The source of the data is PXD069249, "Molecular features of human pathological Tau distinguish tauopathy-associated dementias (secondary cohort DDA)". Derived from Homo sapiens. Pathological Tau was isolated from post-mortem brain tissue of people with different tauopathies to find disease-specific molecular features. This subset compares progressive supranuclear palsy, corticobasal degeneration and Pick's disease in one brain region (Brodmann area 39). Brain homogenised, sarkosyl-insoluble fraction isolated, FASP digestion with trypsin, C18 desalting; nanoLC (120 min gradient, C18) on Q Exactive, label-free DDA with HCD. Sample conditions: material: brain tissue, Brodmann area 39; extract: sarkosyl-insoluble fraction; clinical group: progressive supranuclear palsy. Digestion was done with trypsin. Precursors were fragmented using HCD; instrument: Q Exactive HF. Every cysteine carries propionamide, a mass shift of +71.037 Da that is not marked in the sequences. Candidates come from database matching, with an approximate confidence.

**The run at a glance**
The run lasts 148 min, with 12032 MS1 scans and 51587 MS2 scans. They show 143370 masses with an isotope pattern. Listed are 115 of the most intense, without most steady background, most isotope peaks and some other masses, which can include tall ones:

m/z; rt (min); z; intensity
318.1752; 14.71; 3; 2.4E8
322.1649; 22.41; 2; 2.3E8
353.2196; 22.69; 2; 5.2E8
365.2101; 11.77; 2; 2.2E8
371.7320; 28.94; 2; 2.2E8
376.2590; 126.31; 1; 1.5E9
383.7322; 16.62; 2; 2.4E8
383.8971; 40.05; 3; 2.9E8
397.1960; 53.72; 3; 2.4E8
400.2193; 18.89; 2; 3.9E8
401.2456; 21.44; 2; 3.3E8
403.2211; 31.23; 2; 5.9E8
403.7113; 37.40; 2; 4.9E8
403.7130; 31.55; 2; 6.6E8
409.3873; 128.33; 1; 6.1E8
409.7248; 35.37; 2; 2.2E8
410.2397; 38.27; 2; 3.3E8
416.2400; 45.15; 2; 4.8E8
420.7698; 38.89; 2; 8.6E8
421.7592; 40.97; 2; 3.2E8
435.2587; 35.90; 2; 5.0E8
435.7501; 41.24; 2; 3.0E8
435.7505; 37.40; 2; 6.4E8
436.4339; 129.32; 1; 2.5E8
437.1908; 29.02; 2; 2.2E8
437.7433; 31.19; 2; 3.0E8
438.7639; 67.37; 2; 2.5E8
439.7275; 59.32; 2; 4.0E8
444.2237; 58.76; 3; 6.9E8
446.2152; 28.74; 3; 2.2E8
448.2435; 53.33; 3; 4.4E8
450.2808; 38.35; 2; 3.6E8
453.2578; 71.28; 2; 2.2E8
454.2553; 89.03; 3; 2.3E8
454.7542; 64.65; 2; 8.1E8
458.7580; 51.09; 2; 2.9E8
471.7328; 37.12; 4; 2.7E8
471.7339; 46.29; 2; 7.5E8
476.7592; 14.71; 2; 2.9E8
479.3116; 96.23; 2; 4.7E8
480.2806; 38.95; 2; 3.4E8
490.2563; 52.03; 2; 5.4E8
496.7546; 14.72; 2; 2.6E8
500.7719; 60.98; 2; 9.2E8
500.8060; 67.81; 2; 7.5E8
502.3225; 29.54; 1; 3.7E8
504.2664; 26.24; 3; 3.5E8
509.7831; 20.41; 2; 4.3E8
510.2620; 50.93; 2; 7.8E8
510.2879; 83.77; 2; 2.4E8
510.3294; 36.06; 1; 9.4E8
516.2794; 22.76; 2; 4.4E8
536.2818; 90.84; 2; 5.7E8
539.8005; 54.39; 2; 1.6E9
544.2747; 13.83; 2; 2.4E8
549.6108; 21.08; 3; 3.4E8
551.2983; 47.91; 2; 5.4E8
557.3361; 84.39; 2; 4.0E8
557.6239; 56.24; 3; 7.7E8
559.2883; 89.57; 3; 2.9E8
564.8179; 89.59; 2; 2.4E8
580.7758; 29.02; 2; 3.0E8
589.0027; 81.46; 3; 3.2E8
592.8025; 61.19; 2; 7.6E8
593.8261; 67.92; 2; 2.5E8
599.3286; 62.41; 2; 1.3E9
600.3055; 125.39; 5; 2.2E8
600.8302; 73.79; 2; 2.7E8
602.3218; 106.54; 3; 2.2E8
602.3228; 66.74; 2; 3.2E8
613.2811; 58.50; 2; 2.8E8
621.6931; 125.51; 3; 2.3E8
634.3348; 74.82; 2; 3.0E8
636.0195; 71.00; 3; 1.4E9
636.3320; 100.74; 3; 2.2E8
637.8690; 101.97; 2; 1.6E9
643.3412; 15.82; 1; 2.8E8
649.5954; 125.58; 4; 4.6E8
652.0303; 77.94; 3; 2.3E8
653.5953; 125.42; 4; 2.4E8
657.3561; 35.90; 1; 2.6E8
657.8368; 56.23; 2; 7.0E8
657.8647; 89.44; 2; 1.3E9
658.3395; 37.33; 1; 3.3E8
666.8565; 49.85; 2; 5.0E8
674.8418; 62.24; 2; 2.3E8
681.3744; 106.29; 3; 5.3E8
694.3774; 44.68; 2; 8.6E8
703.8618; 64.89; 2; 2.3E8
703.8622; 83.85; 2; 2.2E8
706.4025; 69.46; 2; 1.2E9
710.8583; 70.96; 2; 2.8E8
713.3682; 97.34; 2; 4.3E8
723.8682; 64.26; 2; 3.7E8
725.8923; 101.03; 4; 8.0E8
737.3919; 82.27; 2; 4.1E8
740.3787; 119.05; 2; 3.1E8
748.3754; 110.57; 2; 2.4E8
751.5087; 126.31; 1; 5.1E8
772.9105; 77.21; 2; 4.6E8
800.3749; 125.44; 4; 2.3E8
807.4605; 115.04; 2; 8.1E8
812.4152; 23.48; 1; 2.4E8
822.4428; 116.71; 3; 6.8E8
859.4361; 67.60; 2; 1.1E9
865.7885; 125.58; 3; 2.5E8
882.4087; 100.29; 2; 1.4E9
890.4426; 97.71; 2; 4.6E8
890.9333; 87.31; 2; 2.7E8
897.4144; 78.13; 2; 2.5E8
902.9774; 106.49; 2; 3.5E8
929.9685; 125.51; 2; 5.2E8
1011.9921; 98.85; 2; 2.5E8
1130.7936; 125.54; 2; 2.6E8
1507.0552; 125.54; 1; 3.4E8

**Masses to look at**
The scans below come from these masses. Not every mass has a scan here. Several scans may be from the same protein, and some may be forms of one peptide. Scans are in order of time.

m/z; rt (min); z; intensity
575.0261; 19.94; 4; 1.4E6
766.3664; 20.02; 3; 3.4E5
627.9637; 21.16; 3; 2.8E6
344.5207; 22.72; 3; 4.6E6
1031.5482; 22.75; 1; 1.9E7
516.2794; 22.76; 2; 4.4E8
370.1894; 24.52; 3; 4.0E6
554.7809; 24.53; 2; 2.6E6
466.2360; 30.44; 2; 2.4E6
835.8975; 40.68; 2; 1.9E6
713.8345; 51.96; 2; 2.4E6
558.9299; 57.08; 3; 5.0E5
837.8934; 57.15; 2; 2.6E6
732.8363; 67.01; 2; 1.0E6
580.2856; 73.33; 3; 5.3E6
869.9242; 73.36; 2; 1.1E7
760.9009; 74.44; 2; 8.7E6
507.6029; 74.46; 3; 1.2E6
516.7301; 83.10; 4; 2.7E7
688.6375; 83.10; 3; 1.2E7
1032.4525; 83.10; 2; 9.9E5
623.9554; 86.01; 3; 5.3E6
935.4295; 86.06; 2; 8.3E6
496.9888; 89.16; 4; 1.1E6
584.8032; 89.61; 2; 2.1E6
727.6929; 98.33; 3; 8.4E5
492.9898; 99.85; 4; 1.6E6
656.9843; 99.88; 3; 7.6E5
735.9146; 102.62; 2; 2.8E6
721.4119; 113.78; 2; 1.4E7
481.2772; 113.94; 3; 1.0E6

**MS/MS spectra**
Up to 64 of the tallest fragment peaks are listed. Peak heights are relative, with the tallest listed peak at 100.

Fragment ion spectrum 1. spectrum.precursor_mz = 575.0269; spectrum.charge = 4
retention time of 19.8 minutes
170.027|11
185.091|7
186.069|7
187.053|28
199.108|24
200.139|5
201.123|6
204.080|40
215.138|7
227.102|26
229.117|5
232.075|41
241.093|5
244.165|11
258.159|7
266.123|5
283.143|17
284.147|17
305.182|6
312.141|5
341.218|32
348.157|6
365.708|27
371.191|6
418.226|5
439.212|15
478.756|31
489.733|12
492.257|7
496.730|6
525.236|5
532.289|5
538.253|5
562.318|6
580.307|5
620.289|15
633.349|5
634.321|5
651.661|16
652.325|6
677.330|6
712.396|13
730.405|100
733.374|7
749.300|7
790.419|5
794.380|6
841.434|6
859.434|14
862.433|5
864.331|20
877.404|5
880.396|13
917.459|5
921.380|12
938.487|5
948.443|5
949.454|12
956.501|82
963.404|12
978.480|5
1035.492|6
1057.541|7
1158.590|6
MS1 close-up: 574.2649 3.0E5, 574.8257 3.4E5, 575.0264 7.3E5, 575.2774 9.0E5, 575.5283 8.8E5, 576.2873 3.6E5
Peptide call: GCNPSGHTQSVTTPEPAKEGTK
Assignment confidence: 0.90
From: Breast carcinoma-amplified sequence 1 (BCAS1, O75363)
Fragment assignments:
mz,ion
305.18,y3
562.32,y5
633.35,y6
730.41,y7
365.71,y7^2
956.50,y9
478.76,y9^2
1057.54,y10
1158.59,y11
232.08,b2
712.40,y7-18
841.43,y8-18
938.49,y9-18
204.08,a2
185.09,PS internal
199.11,TP internal
200.14,AK internal
201.12,VT internal
227.10,PE internal
652.33,PEPAKE internal

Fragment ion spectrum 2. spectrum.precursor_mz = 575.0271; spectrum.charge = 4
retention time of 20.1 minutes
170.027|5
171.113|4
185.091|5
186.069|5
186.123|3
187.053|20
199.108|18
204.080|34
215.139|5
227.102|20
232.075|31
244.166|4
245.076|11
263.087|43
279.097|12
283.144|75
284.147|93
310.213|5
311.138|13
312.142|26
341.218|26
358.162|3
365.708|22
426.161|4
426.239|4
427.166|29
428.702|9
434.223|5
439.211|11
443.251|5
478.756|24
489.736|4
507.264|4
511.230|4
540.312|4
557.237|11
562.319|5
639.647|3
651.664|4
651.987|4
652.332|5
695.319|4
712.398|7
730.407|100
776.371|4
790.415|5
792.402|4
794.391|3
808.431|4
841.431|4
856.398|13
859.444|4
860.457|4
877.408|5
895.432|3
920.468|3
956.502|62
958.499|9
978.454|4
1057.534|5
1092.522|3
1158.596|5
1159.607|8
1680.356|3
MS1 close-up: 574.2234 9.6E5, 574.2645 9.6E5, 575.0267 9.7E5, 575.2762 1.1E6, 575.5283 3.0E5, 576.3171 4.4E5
The same precursor as scan 1 and at about the same time. The peaks in common include that scan's b2, y5, y7, y7^2, y9, y9^2 and y11.
Peptide call: GCNPSGHTQSVTTPEPAKEGTK
Assignment confidence: 0.90
From: Breast carcinoma-amplified sequence 1 (BCAS1, O75363)
Fragment assignments:
mz,ion
434.22,y4
562.32,y5
730.41,y7
365.71,y7^2
859.44,y8
956.50,y9
478.76,y9^2
1158.60,y11
232.08,b2
712.40,y7-18
841.43,y8-18
204.08,a2
652.33,PEPAKE internal

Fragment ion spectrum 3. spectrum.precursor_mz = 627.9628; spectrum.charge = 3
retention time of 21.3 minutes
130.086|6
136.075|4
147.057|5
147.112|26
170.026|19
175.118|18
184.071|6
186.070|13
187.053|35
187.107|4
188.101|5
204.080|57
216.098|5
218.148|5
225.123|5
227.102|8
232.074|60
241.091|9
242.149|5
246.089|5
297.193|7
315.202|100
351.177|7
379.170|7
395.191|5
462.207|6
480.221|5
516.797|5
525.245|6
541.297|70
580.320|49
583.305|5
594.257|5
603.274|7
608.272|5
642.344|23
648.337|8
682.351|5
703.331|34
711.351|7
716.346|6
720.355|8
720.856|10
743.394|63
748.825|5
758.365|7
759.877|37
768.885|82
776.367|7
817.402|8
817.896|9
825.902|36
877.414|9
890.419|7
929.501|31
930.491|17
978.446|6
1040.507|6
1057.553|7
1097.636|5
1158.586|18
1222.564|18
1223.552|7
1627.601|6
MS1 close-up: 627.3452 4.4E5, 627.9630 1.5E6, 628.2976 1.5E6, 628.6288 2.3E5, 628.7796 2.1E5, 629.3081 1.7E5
Compared with scan 1, the neutral mass is about 415.21 Da lighter. Recurring here: scan 1's b2. Moved by the same mass: that scan's y5 to 147.11 (y1 here), y7 to 315.20 (y3 here), y9 to 541.30 (y5 here), y10 to 642.34 (y6 here), y11 to 743.39 (y7 here).
Peptide call: GCNPSGHTQSVTTPEPAK
Assignment confidence: 0.99
From: Breast carcinoma-amplified sequence 1 (BCAS1, O75363)
Fragment assignments:
mz,ion
147.11,y1
218.15,y2
315.20,y3
541.30,y5
642.34,y6
743.39,y7
929.50,y9
1057.55,y10
1158.59,y11
648.34,y12^2
720.36,y14^2
768.89,y15^2
825.90,y16^2
232.07,b2
130.09,y1-17
297.19,y3-18
1040.51,y10-17
711.35,y14-18^2
759.88,y15-18^2
817.40,y16-17^2
204.08,a2
187.11,SV internal
188.10,QS-28 internal
216.10,QS internal
227.10,PE internal
379.17,PSGH internal
395.19,PEPA internal
480.22,PSGHT internal
720.86,y14^2 iso1

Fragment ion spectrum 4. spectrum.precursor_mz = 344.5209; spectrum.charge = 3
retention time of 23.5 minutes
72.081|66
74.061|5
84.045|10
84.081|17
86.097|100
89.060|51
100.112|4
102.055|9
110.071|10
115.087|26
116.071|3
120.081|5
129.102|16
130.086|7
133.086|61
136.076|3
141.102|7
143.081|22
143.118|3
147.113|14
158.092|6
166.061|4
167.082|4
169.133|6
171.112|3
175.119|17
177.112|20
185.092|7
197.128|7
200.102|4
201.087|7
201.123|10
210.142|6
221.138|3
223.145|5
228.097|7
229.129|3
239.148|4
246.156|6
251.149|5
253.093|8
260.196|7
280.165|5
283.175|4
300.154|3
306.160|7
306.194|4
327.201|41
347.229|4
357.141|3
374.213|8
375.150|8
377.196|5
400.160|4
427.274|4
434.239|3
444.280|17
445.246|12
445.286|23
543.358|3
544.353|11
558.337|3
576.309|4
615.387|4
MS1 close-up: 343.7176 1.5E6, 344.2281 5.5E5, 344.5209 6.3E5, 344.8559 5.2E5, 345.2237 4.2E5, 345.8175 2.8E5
Peptide call: SSAEVIAQAR
Assignment confidence: 0.99
From: Dihydropyrimidinase-related protein 2 (DPYSL2, Q16555)
Fragment assignments:
mz,ion
175.12,y1
246.16,y2
374.21,y3
445.25,y4
558.34,y5
375.15,b4
158.09,y1-17
229.13,y2-17
228.10,b3-18
357.14,b4-18
300.15,AEV internal
72.08,imm(V)
84.05,imm(E-18)
86.10,imm(L/I)
102.06,imm(E)

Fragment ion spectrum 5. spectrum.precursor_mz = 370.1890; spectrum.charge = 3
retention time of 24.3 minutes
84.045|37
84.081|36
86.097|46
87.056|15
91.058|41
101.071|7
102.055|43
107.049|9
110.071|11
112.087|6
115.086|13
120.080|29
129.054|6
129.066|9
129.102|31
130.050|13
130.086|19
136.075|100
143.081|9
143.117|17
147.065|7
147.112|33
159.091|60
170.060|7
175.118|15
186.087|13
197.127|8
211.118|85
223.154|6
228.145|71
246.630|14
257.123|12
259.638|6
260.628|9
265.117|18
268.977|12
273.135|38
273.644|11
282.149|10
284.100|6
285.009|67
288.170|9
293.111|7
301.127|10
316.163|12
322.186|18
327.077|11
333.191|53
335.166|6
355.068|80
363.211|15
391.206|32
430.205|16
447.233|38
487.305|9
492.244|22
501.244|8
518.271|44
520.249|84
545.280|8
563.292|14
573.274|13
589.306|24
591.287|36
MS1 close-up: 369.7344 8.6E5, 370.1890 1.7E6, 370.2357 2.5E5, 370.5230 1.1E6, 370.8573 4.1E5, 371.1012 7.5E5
Peptide call: ARYEAANWK
Assignment confidence: 0.99
From: Proteasome subunit alpha type-6 (PSMA6, P60900)
Fragment assignments:
mz,ion
147.11,y1
333.19,y2
447.23,y3
518.27,y4
259.64,y4^2
589.31,y5
228.15,b2
391.21,b3
520.25,b4
260.63,b4^2
591.29,b5
129.10,y1-18
130.09,y1-17
316.16,y2-17
430.21,y3-17
501.24,y4-17
211.12,b2-17
573.27,b5-18
363.21,a3
563.29,a5
115.09,AA-28 internal
143.08,AA internal
186.09,AN internal
257.12,AAN internal
265.12,YE-28 internal
273.14,NW-28 internal
293.11,YE internal
301.13,NW internal
84.05,imm(E-18)
84.08,imm(K-17)
87.06,imm(N)
102.06,imm(E)
112.09,imm(R-17)
136.08,imm(Y)
159.09,imm(W)

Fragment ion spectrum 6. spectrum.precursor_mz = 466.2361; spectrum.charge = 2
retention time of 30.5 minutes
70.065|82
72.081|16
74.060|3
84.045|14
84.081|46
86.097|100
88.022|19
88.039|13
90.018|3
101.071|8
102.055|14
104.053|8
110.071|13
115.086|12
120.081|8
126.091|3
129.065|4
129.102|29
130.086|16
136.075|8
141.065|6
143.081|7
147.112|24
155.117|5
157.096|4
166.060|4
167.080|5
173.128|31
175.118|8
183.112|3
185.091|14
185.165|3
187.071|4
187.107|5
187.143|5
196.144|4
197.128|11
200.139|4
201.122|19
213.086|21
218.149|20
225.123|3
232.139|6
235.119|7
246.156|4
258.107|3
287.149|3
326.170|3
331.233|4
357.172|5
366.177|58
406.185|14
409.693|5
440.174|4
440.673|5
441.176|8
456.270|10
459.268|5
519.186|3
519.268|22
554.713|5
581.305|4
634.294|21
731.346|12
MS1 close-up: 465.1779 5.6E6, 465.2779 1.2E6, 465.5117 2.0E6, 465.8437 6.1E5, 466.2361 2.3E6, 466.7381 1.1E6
Peptide call: ISPDLCGR
Assignment confidence: 0.99
From: Fibrillin-1 (FBN1, P35555)
Fragment assignments:
mz,ion
175.12,y1
232.14,y2
406.19,y3
519.27,y4
634.29,y5
731.35,y6
366.18,y6^2
409.69,y7^2
201.12,b2
357.17,y6-18^2
183.11,b2-18
173.13,a2
157.10,SP-28 internal
167.08,SP-18 internal
185.09,SP internal
213.09,PD internal
326.17,PDL internal
70.07,imm(P)
86.10,imm(L/I)
88.04,imm(D)

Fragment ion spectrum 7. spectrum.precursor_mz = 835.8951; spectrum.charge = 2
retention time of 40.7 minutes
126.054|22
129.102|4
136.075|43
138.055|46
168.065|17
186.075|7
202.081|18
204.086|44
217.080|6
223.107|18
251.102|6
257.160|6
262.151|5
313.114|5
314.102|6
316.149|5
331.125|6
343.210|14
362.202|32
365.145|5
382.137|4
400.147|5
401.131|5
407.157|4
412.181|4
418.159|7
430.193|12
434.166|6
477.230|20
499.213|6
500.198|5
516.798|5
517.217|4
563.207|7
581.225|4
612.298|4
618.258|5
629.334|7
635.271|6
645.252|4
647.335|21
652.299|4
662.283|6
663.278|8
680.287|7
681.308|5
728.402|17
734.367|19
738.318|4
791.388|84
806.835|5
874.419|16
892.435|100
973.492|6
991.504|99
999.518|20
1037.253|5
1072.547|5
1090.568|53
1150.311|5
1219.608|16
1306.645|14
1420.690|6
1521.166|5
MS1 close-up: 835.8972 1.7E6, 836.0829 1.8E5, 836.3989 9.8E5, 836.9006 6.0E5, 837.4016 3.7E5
Peptide call: YSNSEVVTGSGLDSQK
Assignment confidence: 0.99
From: Cytoplasmic FMR1-interacting protein 2 (CYFIP2, Q96F07)
Fragment assignments:
mz,ion
362.20,y3
477.23,y4
647.34,y6
734.37,y7
791.39,y8
892.44,y9
991.50,y10
1090.57,y11
1219.61,y12
1306.65,y13
1420.69,y14
251.10,b2
365.15,b3
581.23,b5
680.29,b6
129.10,y1-18
257.16,y2-18
874.42,y9-18
973.49,y10-18
434.17,b4-18
563.21,b5-18
662.28,b6-18
223.11,a2
202.08,SN internal
217.08,SE internal
313.11,NSE-18 internal
316.15,SEV internal
331.13,NSE internal
418.16,SNSE internal
430.19,NSEV internal
136.08,imm(Y)

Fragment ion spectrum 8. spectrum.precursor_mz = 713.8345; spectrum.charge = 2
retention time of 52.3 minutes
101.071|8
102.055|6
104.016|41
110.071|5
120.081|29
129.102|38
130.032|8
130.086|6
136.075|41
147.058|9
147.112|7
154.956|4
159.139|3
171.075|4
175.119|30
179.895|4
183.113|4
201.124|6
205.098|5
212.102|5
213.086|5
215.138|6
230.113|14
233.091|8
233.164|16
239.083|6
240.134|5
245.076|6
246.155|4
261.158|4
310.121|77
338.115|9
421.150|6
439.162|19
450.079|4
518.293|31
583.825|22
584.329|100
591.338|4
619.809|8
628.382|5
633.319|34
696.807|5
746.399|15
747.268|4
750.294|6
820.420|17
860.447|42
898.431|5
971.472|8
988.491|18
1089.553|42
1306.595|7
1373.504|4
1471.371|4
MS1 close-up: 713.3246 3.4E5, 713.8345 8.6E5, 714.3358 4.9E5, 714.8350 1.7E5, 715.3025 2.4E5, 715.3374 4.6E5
Peptide call: CYTQNIDTLER
Assignment confidence: 0.99
From: NAD-dependent protein deacetylase sirtuin-2 (SIRT2, Q8IXJ6)
Fragment assignments:
mz,ion
175.12,y1
518.29,y4
633.32,y5
746.40,y6
860.45,y7
988.49,y8
1089.55,y9
338.12,b2
439.16,b3
971.47,y8-17
421.15,b3-18
147.06,a1
310.12,a2
212.10,TQ-18 internal
215.14,TL internal
230.11,TQ internal
101.07,imm(Q)
102.06,imm(E)
136.08,imm(Y)

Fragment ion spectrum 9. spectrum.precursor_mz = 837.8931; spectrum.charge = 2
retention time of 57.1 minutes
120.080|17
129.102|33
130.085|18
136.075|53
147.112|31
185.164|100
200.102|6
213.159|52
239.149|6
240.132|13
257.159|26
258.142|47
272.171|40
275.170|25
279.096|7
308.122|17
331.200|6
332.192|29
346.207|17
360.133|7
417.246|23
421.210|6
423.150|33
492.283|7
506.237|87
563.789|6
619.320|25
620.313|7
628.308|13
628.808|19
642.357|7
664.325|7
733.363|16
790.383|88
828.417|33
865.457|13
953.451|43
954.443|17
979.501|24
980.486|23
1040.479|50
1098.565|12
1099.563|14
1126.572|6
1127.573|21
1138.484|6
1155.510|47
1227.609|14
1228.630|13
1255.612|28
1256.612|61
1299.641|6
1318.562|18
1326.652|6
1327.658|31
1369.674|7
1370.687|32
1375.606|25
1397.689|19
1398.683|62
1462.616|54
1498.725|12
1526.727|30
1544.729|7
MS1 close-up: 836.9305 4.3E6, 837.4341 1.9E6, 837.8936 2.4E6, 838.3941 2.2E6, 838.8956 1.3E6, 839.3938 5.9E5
Peptide call: LVSGYDSYGNICGQK
Assignment confidence: 0.99
From: Choline transporter-like protein 1 (SLC44A1, Q8WWI5)
Fragment assignments:
mz,ion
147.11,y1
275.17,y2
332.19,y3
506.24,y4
619.32,y5
733.36,y6
790.38,y7
953.45,y8
1040.48,y9
1155.51,y10
1318.56,y11
1462.62,y13
213.16,b2
129.10,y1-18
130.09,y1-17
257.16,y2-18
258.14,y2-17
1138.48,y10-17
185.16,a2
279.10,YD internal
308.12,SGY internal
360.13,CGQ internal
423.15,SGYD internal
136.08,imm(Y)

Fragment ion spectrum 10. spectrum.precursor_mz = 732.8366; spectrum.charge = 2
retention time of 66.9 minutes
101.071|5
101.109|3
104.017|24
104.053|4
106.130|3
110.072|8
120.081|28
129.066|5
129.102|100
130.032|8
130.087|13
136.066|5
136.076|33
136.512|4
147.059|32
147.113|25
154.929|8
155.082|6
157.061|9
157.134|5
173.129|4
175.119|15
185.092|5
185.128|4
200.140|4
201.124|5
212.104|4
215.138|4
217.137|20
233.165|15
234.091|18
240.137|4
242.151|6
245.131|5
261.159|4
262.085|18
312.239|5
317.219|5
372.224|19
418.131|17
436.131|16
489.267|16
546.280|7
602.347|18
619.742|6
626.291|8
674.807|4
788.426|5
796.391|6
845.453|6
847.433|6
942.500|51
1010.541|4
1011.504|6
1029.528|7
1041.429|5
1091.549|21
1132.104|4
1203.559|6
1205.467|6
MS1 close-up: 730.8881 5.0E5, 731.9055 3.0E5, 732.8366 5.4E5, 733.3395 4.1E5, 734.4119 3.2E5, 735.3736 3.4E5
Peptide call: CSCSPGWIGDGIK
Assignment confidence: 0.99
From: Fibrillin-1 (FBN1, P35555)
Fragment assignments:
mz,ion
147.11,y1
317.22,y3
489.27,y5
602.35,y6
788.43,y7
845.45,y8
942.50,y9
1029.53,y10
1203.56,y11
262.09,b2
436.13,b3
1205.47,b11
129.10,y1-18
130.09,y1-17
147.06,a1
234.09,a2
626.29,PGWIGD internal
101.11,imm(K)

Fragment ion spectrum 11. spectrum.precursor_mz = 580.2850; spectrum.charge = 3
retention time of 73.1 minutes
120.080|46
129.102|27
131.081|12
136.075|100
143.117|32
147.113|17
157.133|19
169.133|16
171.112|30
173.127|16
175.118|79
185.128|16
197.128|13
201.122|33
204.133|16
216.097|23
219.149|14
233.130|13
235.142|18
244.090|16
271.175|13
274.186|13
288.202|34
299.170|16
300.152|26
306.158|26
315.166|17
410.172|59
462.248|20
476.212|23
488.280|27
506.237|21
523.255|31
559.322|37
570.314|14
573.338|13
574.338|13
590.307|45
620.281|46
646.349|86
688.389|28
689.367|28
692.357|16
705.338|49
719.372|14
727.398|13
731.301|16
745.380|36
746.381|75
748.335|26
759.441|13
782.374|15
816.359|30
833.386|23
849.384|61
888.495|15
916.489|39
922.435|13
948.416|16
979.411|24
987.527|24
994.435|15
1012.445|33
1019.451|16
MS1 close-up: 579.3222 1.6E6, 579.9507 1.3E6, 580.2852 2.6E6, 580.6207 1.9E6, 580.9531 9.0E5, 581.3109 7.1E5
Peptide call: IADISQVYTQNAEMR
Assignment confidence: 0.99
From: Proteasome subunit alpha type-6 (PSMA6, P60900)
Fragment assignments:
mz,ion
175.12,y1
306.16,y2
506.24,y4
620.28,y5
748.34,y6
849.38,y7
1012.45,y8
185.13,b2
300.15,b3
727.40,b7
994.44,y8-18
157.13,a2
315.17,SQV internal
136.08,imm(Y)

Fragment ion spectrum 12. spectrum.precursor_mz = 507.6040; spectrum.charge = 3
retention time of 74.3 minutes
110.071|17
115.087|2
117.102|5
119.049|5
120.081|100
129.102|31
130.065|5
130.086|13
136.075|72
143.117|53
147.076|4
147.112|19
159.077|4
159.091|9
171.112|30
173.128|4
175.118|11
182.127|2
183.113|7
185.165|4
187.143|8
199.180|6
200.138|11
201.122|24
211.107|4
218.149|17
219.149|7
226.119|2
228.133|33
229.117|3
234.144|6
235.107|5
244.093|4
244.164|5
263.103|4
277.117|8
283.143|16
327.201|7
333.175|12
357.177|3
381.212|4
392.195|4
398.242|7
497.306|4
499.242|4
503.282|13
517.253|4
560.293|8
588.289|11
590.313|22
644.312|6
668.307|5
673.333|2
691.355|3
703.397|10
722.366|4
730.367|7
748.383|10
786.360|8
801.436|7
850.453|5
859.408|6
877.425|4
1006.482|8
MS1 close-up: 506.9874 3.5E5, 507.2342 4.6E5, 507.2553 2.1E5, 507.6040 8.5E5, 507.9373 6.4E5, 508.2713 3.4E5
Peptide call: AVVQVFEGTSGIDAK
Assignment confidence: 0.99
From: V-type proton ATPase subunit B, brain isoform (ATP6V1B2, P21281)
Fragment assignments:
mz,ion
147.11,y1
218.15,y2
333.18,y3
503.28,y5
590.31,y6
691.36,y7
748.38,y8
877.43,y9
171.11,b2
398.24,b4
497.31,b5
129.10,y1-18
130.09,y1-17
200.14,y2-18
201.12,y2-17
730.37,y8-18
859.41,y9-18
1006.48,y10-18
381.21,b4-17
143.12,a2
159.08,GT internal
228.13,VQ internal
229.12,ID internal
277.12,FE internal
327.20,VVQ internal
357.18,GIDA internal
120.08,imm(F)

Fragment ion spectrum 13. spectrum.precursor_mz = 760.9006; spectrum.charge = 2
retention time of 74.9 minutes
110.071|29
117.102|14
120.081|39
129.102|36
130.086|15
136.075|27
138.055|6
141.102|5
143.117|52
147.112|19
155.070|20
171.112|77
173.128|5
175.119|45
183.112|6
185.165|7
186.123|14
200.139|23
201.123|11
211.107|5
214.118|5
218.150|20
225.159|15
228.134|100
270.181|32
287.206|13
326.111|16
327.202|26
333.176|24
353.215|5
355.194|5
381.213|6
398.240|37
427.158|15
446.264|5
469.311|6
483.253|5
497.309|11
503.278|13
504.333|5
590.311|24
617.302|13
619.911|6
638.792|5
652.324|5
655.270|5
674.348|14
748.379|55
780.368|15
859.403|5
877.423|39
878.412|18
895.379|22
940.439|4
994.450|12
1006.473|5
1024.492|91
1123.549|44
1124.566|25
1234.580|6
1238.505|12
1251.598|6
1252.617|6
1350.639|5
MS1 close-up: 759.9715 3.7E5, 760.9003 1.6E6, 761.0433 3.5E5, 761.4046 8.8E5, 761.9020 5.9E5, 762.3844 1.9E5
The same neutral mass as scan 12, at another charge. Recurring here: that scan's b5, y1, y2, y3, y5, y6, y8 and y9.
Peptide call: AVVQVFEGTSGIDAK
Assignment confidence: 0.99
From: V-type proton ATPase subunit B, brain isoform (ATP6V1B2, P21281)
Fragment assignments:
mz,ion
147.11,y1
218.15,y2
333.18,y3
446.26,y4
503.28,y5
590.31,y6
748.38,y8
877.42,y9
1024.49,y10
1123.55,y11
171.11,b2
270.18,b3
398.24,b4
497.31,b5
129.10,y1-18
130.09,y1-17
200.14,y2-18
201.12,y2-17
859.40,y9-18
1006.47,y10-18
1234.58,y12-17
617.30,y12-18^2
381.21,b4-17
143.12,a2
469.31,a5
228.13,VQ internal
327.20,VVQ internal
120.08,imm(F)

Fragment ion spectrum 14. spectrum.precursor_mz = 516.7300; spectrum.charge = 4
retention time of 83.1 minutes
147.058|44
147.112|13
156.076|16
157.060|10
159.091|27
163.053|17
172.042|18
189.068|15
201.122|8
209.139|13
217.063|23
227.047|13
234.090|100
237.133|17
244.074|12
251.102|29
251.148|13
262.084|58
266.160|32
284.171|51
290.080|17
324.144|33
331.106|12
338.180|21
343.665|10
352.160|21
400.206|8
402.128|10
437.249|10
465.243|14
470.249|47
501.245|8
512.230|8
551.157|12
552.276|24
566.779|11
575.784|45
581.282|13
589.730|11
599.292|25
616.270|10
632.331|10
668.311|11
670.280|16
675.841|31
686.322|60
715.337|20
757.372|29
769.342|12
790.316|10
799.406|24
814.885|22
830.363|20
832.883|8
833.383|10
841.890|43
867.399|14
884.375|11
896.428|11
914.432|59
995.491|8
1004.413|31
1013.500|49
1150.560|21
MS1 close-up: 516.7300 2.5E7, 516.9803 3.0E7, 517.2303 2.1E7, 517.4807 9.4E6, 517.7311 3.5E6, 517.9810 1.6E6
Peptide call: SCCDYSLHVDISEWHK
Assignment confidence: 0.99
From: Dihydropyrimidinase-related protein 2 (DPYSL2, Q16555)
Fragment assignments:
mz,ion
147.11,y1
284.17,y2
470.25,y3
599.29,y4
686.32,y5
343.67,y5^2
799.41,y6
400.21,y6^2
914.43,y7
1013.50,y8
1150.56,y9
575.78,y9^2
675.84,y11^2
757.37,y12^2
814.89,y13^2
262.08,b2
551.16,b4
266.16,y2-18
581.28,y4-18
668.31,y5-18
896.43,y7-18
995.49,y8-18
566.78,y9-18^2
244.07,b2-18
234.09,a2
512.23,precursor-18^4
201.12,SL internal
209.14,HV-28 internal
237.13,HV internal
251.10,YS internal
251.15,LH internal
290.08,CD internal
324.14,WH internal
338.18,SLH internal
352.16,HVD internal
437.25,SLHV internal
465.24,LHVD internal
501.25,YSLH internal
159.09,imm(W)

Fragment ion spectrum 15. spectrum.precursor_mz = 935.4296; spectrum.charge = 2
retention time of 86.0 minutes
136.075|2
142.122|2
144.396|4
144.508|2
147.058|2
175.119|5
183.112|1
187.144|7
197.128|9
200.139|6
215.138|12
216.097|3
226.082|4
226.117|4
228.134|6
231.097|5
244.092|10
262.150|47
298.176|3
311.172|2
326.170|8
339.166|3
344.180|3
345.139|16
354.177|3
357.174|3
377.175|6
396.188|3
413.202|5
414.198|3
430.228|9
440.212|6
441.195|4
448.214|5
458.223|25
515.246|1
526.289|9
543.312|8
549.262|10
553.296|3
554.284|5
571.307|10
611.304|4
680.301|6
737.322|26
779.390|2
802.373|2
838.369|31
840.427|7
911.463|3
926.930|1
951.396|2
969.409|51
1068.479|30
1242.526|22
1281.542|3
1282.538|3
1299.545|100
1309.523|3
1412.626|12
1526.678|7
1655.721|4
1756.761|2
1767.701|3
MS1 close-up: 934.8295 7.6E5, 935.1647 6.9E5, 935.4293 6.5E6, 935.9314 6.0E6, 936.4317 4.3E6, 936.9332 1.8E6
Peptide call: ITENIGCVMTGMTADSR
Assignment confidence: 0.99
From: Proteasome subunit alpha type-6 (PSMA6, P60900)
Fragment assignments:
mz,ion
175.12,y1
262.15,y2
377.18,y3
448.21,y4
549.26,y5
680.30,y6
737.32,y7
838.37,y8
969.41,y9
1068.48,y10
1242.53,y11
1299.55,y12
1412.63,y13
1526.68,y14
1655.72,y15
1756.76,y16
215.14,b2
344.18,b3
458.22,b4
571.31,b5
802.37,b7
951.40,y9-18
1281.54,y12-18
197.13,b2-18
326.17,b3-18
440.21,b4-18
441.20,b4-17
553.30,b5-18
554.28,b5-17
611.30,b6-17
187.14,a2
430.23,a4
543.31,a5
200.14,NI-28 internal
216.10,EN-28 internal
226.08,EN-18 internal
228.13,NI internal
231.10,TE internal
244.09,EN internal
339.17,ENI-18 internal
345.14,TEN internal
357.17,ENI internal
414.20,ENIG internal
1282.54,y12-18 iso1

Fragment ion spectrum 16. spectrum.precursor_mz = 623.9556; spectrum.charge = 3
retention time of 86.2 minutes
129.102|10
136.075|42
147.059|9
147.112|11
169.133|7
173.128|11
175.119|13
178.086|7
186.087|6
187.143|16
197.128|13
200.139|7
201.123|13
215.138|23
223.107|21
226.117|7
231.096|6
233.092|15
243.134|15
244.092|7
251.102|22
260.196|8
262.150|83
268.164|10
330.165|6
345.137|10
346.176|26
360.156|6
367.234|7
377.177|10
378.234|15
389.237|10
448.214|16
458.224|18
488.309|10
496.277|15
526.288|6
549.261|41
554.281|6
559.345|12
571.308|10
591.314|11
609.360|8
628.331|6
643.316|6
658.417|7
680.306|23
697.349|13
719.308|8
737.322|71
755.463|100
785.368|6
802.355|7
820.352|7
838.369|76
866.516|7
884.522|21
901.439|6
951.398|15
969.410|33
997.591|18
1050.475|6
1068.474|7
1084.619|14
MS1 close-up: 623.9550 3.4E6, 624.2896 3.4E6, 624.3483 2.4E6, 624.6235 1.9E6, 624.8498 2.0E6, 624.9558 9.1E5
Same neutral mass as scan 15, at another charge and at about the same time. Recurring here: that scan's y3, y4, y5, y6, y7, y8, y9 and y10.
Peptide call: ITENIGCVMTGMTADSR
Assignment confidence: 0.99
From: Proteasome subunit alpha type-6 (PSMA6, P60900)
Fragment assignments:
mz,ion
175.12,y1
262.15,y2
377.18,y3
448.21,y4
549.26,y5
680.31,y6
737.32,y7
838.37,y8
969.41,y9
1068.47,y10
215.14,b2
458.22,b4
571.31,b5
628.33,b6
901.44,b8
719.31,y7-18
820.35,y8-18
951.40,y9-18
1050.48,y10-18
197.13,b2-18
554.28,b5-17
187.14,a2
231.10,TE internal
233.09,MT internal
244.09,EN internal
345.14,TEN internal
Probably co-isolated: YSLEPVAVELK, 2+, precursor 624.35. Ions: y1 147.11, b2 251.10, y2 260.20, y3 389.24, y4 488.31, y5 559.35, y7 755.46, y9 997.59, y10 1084.62

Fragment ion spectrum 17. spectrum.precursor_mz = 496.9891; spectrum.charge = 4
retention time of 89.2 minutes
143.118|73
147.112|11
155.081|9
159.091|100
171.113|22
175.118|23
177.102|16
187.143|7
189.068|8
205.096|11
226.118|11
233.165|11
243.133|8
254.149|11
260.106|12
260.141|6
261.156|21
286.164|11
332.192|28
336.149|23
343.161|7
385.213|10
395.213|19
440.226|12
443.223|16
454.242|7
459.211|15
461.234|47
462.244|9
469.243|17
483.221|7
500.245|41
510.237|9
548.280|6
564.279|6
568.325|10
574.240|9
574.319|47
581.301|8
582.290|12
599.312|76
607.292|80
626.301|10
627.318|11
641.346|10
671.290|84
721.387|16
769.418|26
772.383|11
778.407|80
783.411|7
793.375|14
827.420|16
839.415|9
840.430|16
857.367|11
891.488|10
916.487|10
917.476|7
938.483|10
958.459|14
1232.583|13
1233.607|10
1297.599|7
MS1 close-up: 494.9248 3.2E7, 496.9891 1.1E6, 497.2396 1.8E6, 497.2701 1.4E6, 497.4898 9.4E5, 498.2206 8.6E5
Peptide call: AVMGAMKPGVWWPDM[+15.9949]HR
Assignment confidence: 0.90
From: Xaa-Pro dipeptidase (PEPD, P12955)
Fragment assignments:
mz,ion
175.12,y1
459.21,y3
574.24,y4
671.29,y5
336.15,y5^2
857.37,y6
171.11,b2
395.21,y3-64
510.24,y4-64
607.29,y5-64
793.38,y6-64
1232.58,y10-64
143.12,a2
254.15,PGV internal
260.11,MGA internal
440.23,PGVW internal
626.30,PGVWW internal
159.09,imm(W)

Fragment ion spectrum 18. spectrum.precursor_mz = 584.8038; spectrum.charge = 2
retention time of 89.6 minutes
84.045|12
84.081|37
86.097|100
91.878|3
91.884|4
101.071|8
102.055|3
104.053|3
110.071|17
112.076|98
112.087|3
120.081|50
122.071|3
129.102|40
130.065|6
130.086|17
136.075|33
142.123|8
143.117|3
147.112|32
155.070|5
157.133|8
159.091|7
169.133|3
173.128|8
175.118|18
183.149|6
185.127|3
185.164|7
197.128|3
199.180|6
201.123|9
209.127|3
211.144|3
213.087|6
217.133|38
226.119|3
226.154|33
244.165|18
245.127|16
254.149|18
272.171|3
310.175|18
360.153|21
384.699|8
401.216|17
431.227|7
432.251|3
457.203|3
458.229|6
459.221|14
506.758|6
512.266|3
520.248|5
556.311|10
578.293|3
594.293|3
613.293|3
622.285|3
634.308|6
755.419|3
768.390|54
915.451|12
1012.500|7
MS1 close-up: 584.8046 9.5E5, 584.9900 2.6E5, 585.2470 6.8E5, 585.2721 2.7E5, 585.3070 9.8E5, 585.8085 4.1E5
Peptide call: K[+27.9949]PFPDFVYK
Assignment confidence: 0.90
From: Dihydropyrimidinase-related protein 2 (DPYSL2, Q16555)
Fragment assignments:
mz,ion
147.11,y1
310.18,y2
556.31,y4
768.39,y6
384.70,y6^2
915.45,y7
458.23,y7^2
1012.50,y8
506.76,y8^2
254.15,b2
401.22,b3
613.29,b5
130.09,y1-17
129.10,a1
226.15,a2
360.15,FPD internal
457.20,PFPD internal
459.22,PDFV internal
622.29,PDFVY internal
84.08,imm(K-17)
120.08,imm(F)
136.08,imm(Y)

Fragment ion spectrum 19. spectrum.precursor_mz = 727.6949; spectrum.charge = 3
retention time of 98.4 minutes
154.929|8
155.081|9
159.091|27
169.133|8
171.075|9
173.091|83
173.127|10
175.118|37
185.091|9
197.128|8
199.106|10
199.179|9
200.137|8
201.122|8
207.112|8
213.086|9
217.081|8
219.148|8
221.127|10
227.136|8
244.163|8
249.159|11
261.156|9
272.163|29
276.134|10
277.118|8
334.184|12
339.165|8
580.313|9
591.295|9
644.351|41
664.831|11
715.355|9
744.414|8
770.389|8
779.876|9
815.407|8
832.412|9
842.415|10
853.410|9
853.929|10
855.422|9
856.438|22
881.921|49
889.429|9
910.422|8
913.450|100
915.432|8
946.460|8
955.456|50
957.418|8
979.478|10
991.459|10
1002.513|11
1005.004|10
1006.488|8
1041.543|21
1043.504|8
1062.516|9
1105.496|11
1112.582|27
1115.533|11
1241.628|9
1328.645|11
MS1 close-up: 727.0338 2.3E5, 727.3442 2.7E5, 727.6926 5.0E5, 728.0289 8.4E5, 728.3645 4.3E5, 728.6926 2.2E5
Peptide call: TAVFGFETSEAKGPDGMALPR
Assignment confidence: 0.99
From: Major vault protein (MVP, Q14764)
Fragment assignments:
mz,ion
175.12,y1
644.35,y6
856.44,y8
913.45,y9
1041.54,y10
1112.58,y11
1241.63,y12
1328.65,y13
664.83,y13^2
715.36,y14^2
779.88,y15^2
881.92,y17^2
173.09,b2
272.16,b3
853.41,b8
955.46,b19^2
155.08,b2-18
244.16,a3
185.09,PD-28 internal
200.14,AK internal
213.09,PD internal
217.08,SE internal
277.12,FE internal

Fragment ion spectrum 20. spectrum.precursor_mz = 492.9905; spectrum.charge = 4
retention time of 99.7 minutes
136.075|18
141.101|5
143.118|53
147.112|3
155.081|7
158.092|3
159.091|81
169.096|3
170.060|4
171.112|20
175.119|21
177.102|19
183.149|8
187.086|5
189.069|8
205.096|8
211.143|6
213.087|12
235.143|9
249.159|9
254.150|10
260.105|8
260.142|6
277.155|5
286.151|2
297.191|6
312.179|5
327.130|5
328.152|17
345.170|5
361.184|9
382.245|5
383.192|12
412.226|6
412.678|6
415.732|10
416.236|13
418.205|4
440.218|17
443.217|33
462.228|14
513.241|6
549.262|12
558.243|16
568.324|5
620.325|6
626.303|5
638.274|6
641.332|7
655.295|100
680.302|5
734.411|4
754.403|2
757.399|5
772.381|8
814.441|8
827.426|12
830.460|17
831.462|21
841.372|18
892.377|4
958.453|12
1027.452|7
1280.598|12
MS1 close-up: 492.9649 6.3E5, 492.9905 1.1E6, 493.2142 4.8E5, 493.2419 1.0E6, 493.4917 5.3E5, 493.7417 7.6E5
Against scan 17, the neutral mass is about 15.99 Da lighter. Shared peaks include that scan's b2 and y1. Moved by the same mass, divided by the ion's charge: that scan's y3 to 443.22, y4 to 558.24, y5 to 655.30, y5^2 to 328.15, y6 to 841.37.
Peptide call: AVMGAMKPGVWWPDMHR
Assignment confidence: 0.99
From: Xaa-Pro dipeptidase (PEPD, P12955)
Fragment assignments:
mz,ion
175.12,y1
312.18,y2
443.22,y3
558.24,y4
655.30,y5
328.15,y5^2
841.37,y6
1027.45,y7
1280.60,y10
171.11,b2
158.09,y1-17
638.27,y5-17
412.68,y6-17^2
143.12,a2
155.08,PG internal
189.07,MG internal
213.09,PD internal
254.15,PGV internal
260.11,MGA internal
260.14,MK internal
286.15,VW internal
382.25,KPGV internal
626.30,PGVWW internal
159.09,imm(W)

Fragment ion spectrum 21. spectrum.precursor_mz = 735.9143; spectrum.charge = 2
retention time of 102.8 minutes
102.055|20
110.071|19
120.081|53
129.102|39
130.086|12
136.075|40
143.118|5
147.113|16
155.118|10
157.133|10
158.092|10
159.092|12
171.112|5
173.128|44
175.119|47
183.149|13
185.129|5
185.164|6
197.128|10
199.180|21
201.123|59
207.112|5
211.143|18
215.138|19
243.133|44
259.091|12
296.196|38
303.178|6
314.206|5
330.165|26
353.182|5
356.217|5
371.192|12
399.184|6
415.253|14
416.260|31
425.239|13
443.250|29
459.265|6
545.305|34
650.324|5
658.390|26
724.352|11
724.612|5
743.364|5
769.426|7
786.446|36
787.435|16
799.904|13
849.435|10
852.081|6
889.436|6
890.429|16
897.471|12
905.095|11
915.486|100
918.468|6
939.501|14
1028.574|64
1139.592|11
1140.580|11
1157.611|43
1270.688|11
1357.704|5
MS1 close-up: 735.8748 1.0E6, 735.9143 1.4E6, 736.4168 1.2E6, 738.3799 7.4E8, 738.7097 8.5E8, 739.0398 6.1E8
Peptide call: LSLEIEQLELQR
Assignment confidence: 0.99
From: C4b-binding protein alpha chain (C4BPA, P04003)
Fragment assignments:
mz,ion
175.12,y1
303.18,y2
416.26,y3
545.31,y4
658.39,y5
786.45,y6
915.49,y7
1028.57,y8
1157.61,y9
1270.69,y10
201.12,b2
314.21,b3
443.25,b4
158.09,y1-17
769.43,y6-17
897.47,y7-18
1139.59,y9-18
1140.58,y9-17
296.20,b3-18
425.24,b4-18
173.13,a2
415.25,a4
215.14,LE-28 internal
243.13,LE internal
330.17,SLE internal
353.18,IEQ-18 internal
356.22,LEI internal
371.19,IEQ internal
102.06,imm(E)

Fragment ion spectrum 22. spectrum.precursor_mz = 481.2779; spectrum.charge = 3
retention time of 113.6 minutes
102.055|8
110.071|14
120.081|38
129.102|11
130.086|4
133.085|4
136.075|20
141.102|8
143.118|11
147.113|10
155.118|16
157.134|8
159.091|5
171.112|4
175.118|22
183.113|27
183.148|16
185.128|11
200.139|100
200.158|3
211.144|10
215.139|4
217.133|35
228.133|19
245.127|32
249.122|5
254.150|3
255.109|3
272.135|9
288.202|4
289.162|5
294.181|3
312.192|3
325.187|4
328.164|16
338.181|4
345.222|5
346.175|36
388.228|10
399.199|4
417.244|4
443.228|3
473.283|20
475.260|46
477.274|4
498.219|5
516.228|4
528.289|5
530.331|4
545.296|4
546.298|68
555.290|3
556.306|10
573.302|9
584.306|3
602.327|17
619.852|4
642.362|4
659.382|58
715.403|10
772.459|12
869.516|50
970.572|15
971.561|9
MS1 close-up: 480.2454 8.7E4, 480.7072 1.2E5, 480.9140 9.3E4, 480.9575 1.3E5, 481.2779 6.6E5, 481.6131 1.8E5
Peptide call: NLPFTPILASVNR
Assignment confidence: 0.99
From: Choline transporter-like protein 1 (SLC44A1, Q8WWI5)
Fragment assignments:
mz,ion
175.12,y1
289.16,y2
388.23,y3
475.26,y4
546.30,y5
659.38,y6
772.46,y7
869.52,y8
970.57,y9
228.13,b2
325.19,b3
573.30,b5
272.14,y2-17
528.29,y5-18
642.36,y6-17
477.27,y9-17^2
555.29,b5-18
200.14,a2
157.13,LA-28 internal
183.15,LP-28 internal
185.13,LA internal
211.14,LP internal
217.13,PF-28 internal
245.13,PF internal
249.12,FT internal
294.18,TPI-18 internal
312.19,TPI internal
328.16,PFT-18 internal
346.18,PFT internal
443.23,PFTP internal
120.08,imm(F)

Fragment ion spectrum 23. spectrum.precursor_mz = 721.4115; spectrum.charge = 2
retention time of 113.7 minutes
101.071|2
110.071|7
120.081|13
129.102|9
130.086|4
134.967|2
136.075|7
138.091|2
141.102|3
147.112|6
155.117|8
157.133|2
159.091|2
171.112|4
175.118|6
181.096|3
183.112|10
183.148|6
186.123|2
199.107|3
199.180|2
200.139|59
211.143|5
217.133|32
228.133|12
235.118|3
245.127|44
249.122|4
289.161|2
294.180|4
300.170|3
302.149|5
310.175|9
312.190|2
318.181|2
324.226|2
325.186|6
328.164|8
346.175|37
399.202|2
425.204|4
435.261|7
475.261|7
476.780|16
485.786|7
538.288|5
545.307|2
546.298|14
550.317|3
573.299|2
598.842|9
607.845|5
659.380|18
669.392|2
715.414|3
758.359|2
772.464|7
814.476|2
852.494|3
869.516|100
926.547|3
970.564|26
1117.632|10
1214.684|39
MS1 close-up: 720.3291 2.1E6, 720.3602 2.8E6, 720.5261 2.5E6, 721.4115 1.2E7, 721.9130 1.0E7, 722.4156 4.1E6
The same neutral mass as scan 22, at another charge and at about the same time. Recurring here: scan 22's y1, y2, y4, y5, y6, y7, y8 and y9.
Peptide call: NLPFTPILASVNR
Assignment confidence: 0.99
From: Choline transporter-like protein 1 (SLC44A1, Q8WWI5)
Fragment assignments:
mz,ion
175.12,y1
289.16,y2
475.26,y4
546.30,y5
659.38,y6
772.46,y7
869.52,y8
435.26,y8^2
970.56,y9
485.79,y9^2
1117.63,y10
1214.68,y11
607.85,y11^2
228.13,b2
325.19,b3
573.30,b5
852.49,y8-17
476.78,y9-18^2
550.32,y10-18^2
598.84,y11-18^2
200.14,a2
545.31,a5
171.11,TP-28 internal
181.10,TP-18 internal
183.15,LP-28 internal
199.11,TP internal
211.14,LP internal
217.13,PF-28 internal
245.13,PF internal
249.12,FT internal
294.18,TPI-18 internal
312.19,TPI internal
324.23,PIL internal
328.16,PFT-18 internal
346.18,PFT internal
669.39,PFTPIL internal
120.08,imm(F)

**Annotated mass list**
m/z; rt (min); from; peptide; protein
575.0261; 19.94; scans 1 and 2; GCNPSGHTQSVTTPEPAKEGTK; BCAS1
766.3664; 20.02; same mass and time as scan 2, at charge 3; GCNPSGHTQSVTTPEPAKEGTK; BCAS1
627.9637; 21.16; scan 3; GCNPSGHTQSVTTPEPAK; BCAS1
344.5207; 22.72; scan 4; SSAEVIAQAR; DPYSL2
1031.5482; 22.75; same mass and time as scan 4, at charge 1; SSAEVIAQAR; DPYSL2
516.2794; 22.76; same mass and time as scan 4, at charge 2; SSAEVIAQAR; DPYSL2
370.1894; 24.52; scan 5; ARYEAANWK; PSMA6
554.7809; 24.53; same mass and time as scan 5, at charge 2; ARYEAANWK; PSMA6
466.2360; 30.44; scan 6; ISPDLCGR; FBN1
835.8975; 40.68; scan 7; YSNSEVVTGSGLDSQK; CYFIP2
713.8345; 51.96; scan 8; CYTQNIDTLER; SIRT2
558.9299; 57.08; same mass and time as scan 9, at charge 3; LVSGYDSYGNICGQK; SLC44A1
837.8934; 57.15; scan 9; LVSGYDSYGNICGQK; SLC44A1
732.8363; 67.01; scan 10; CSCSPGWIGDGIK; FBN1
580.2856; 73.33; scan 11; IADISQVYTQNAEMR; PSMA6
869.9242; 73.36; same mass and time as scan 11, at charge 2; IADISQVYTQNAEMR; PSMA6
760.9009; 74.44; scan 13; AVVQVFEGTSGIDAK; ATP6V1B2
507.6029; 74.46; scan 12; AVVQVFEGTSGIDAK; ATP6V1B2
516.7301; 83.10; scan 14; SCCDYSLHVDISEWHK; DPYSL2
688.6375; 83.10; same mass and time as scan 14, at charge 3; SCCDYSLHVDISEWHK; DPYSL2
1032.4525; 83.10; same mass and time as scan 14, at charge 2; SCCDYSLHVDISEWHK; DPYSL2
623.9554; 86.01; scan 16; ITENIGCVMTGMTADSR; PSMA6
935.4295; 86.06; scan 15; ITENIGCVMTGMTADSR; PSMA6
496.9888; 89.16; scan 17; AVMGAMKPGVWWPDM[+15.9949]HR; PEPD
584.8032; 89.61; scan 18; K[+27.9949]PFPDFVYK; DPYSL2
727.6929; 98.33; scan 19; TAVFGFETSEAKGPDGMALPR; MVP
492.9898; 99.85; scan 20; AVMGAMKPGVWWPDMHR; PEPD
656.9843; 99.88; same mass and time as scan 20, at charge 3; AVMGAMKPGVWWPDMHR; PEPD
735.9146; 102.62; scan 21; LSLEIEQLELQR; C4BPA
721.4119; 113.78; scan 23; NLPFTPILASVNR; SLC44A1
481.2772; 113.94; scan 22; NLPFTPILASVNR; SLC44A1

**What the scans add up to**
- Scans 1, 2 and 3: 2 peptides of Breast carcinoma-amplified sequence 1 (BCAS1, O75363). These scans cover residues 342-363 of its 584 residues.
- Scans 4, 14 and 18: 3 peptides of Dihydropyrimidinase-related protein 2 (DPYSL2, Q16555). These scans cover residues 131-146, 259-268 and 472-480 of its 572 residues.
- Scans 5, 11, 15 and 16: 3 peptides of Proteasome subunit alpha type-6 (PSMA6, P60900). These scans cover residues 72-88, 94-102 and 118-132 of its 246 residues.
- Scans 6 and 10: 2 peptides of Fibrillin-1 (FBN1, P35555). These scans cover residues 1076-1083 and 1348-1360 of its 2871 residues.
- Scans 9, 22 and 23: 2 peptides of Choline transporter-like protein 1 (SLC44A1, Q8WWI5). These scans cover residues 58-72 and 422-434 of its 657 residues.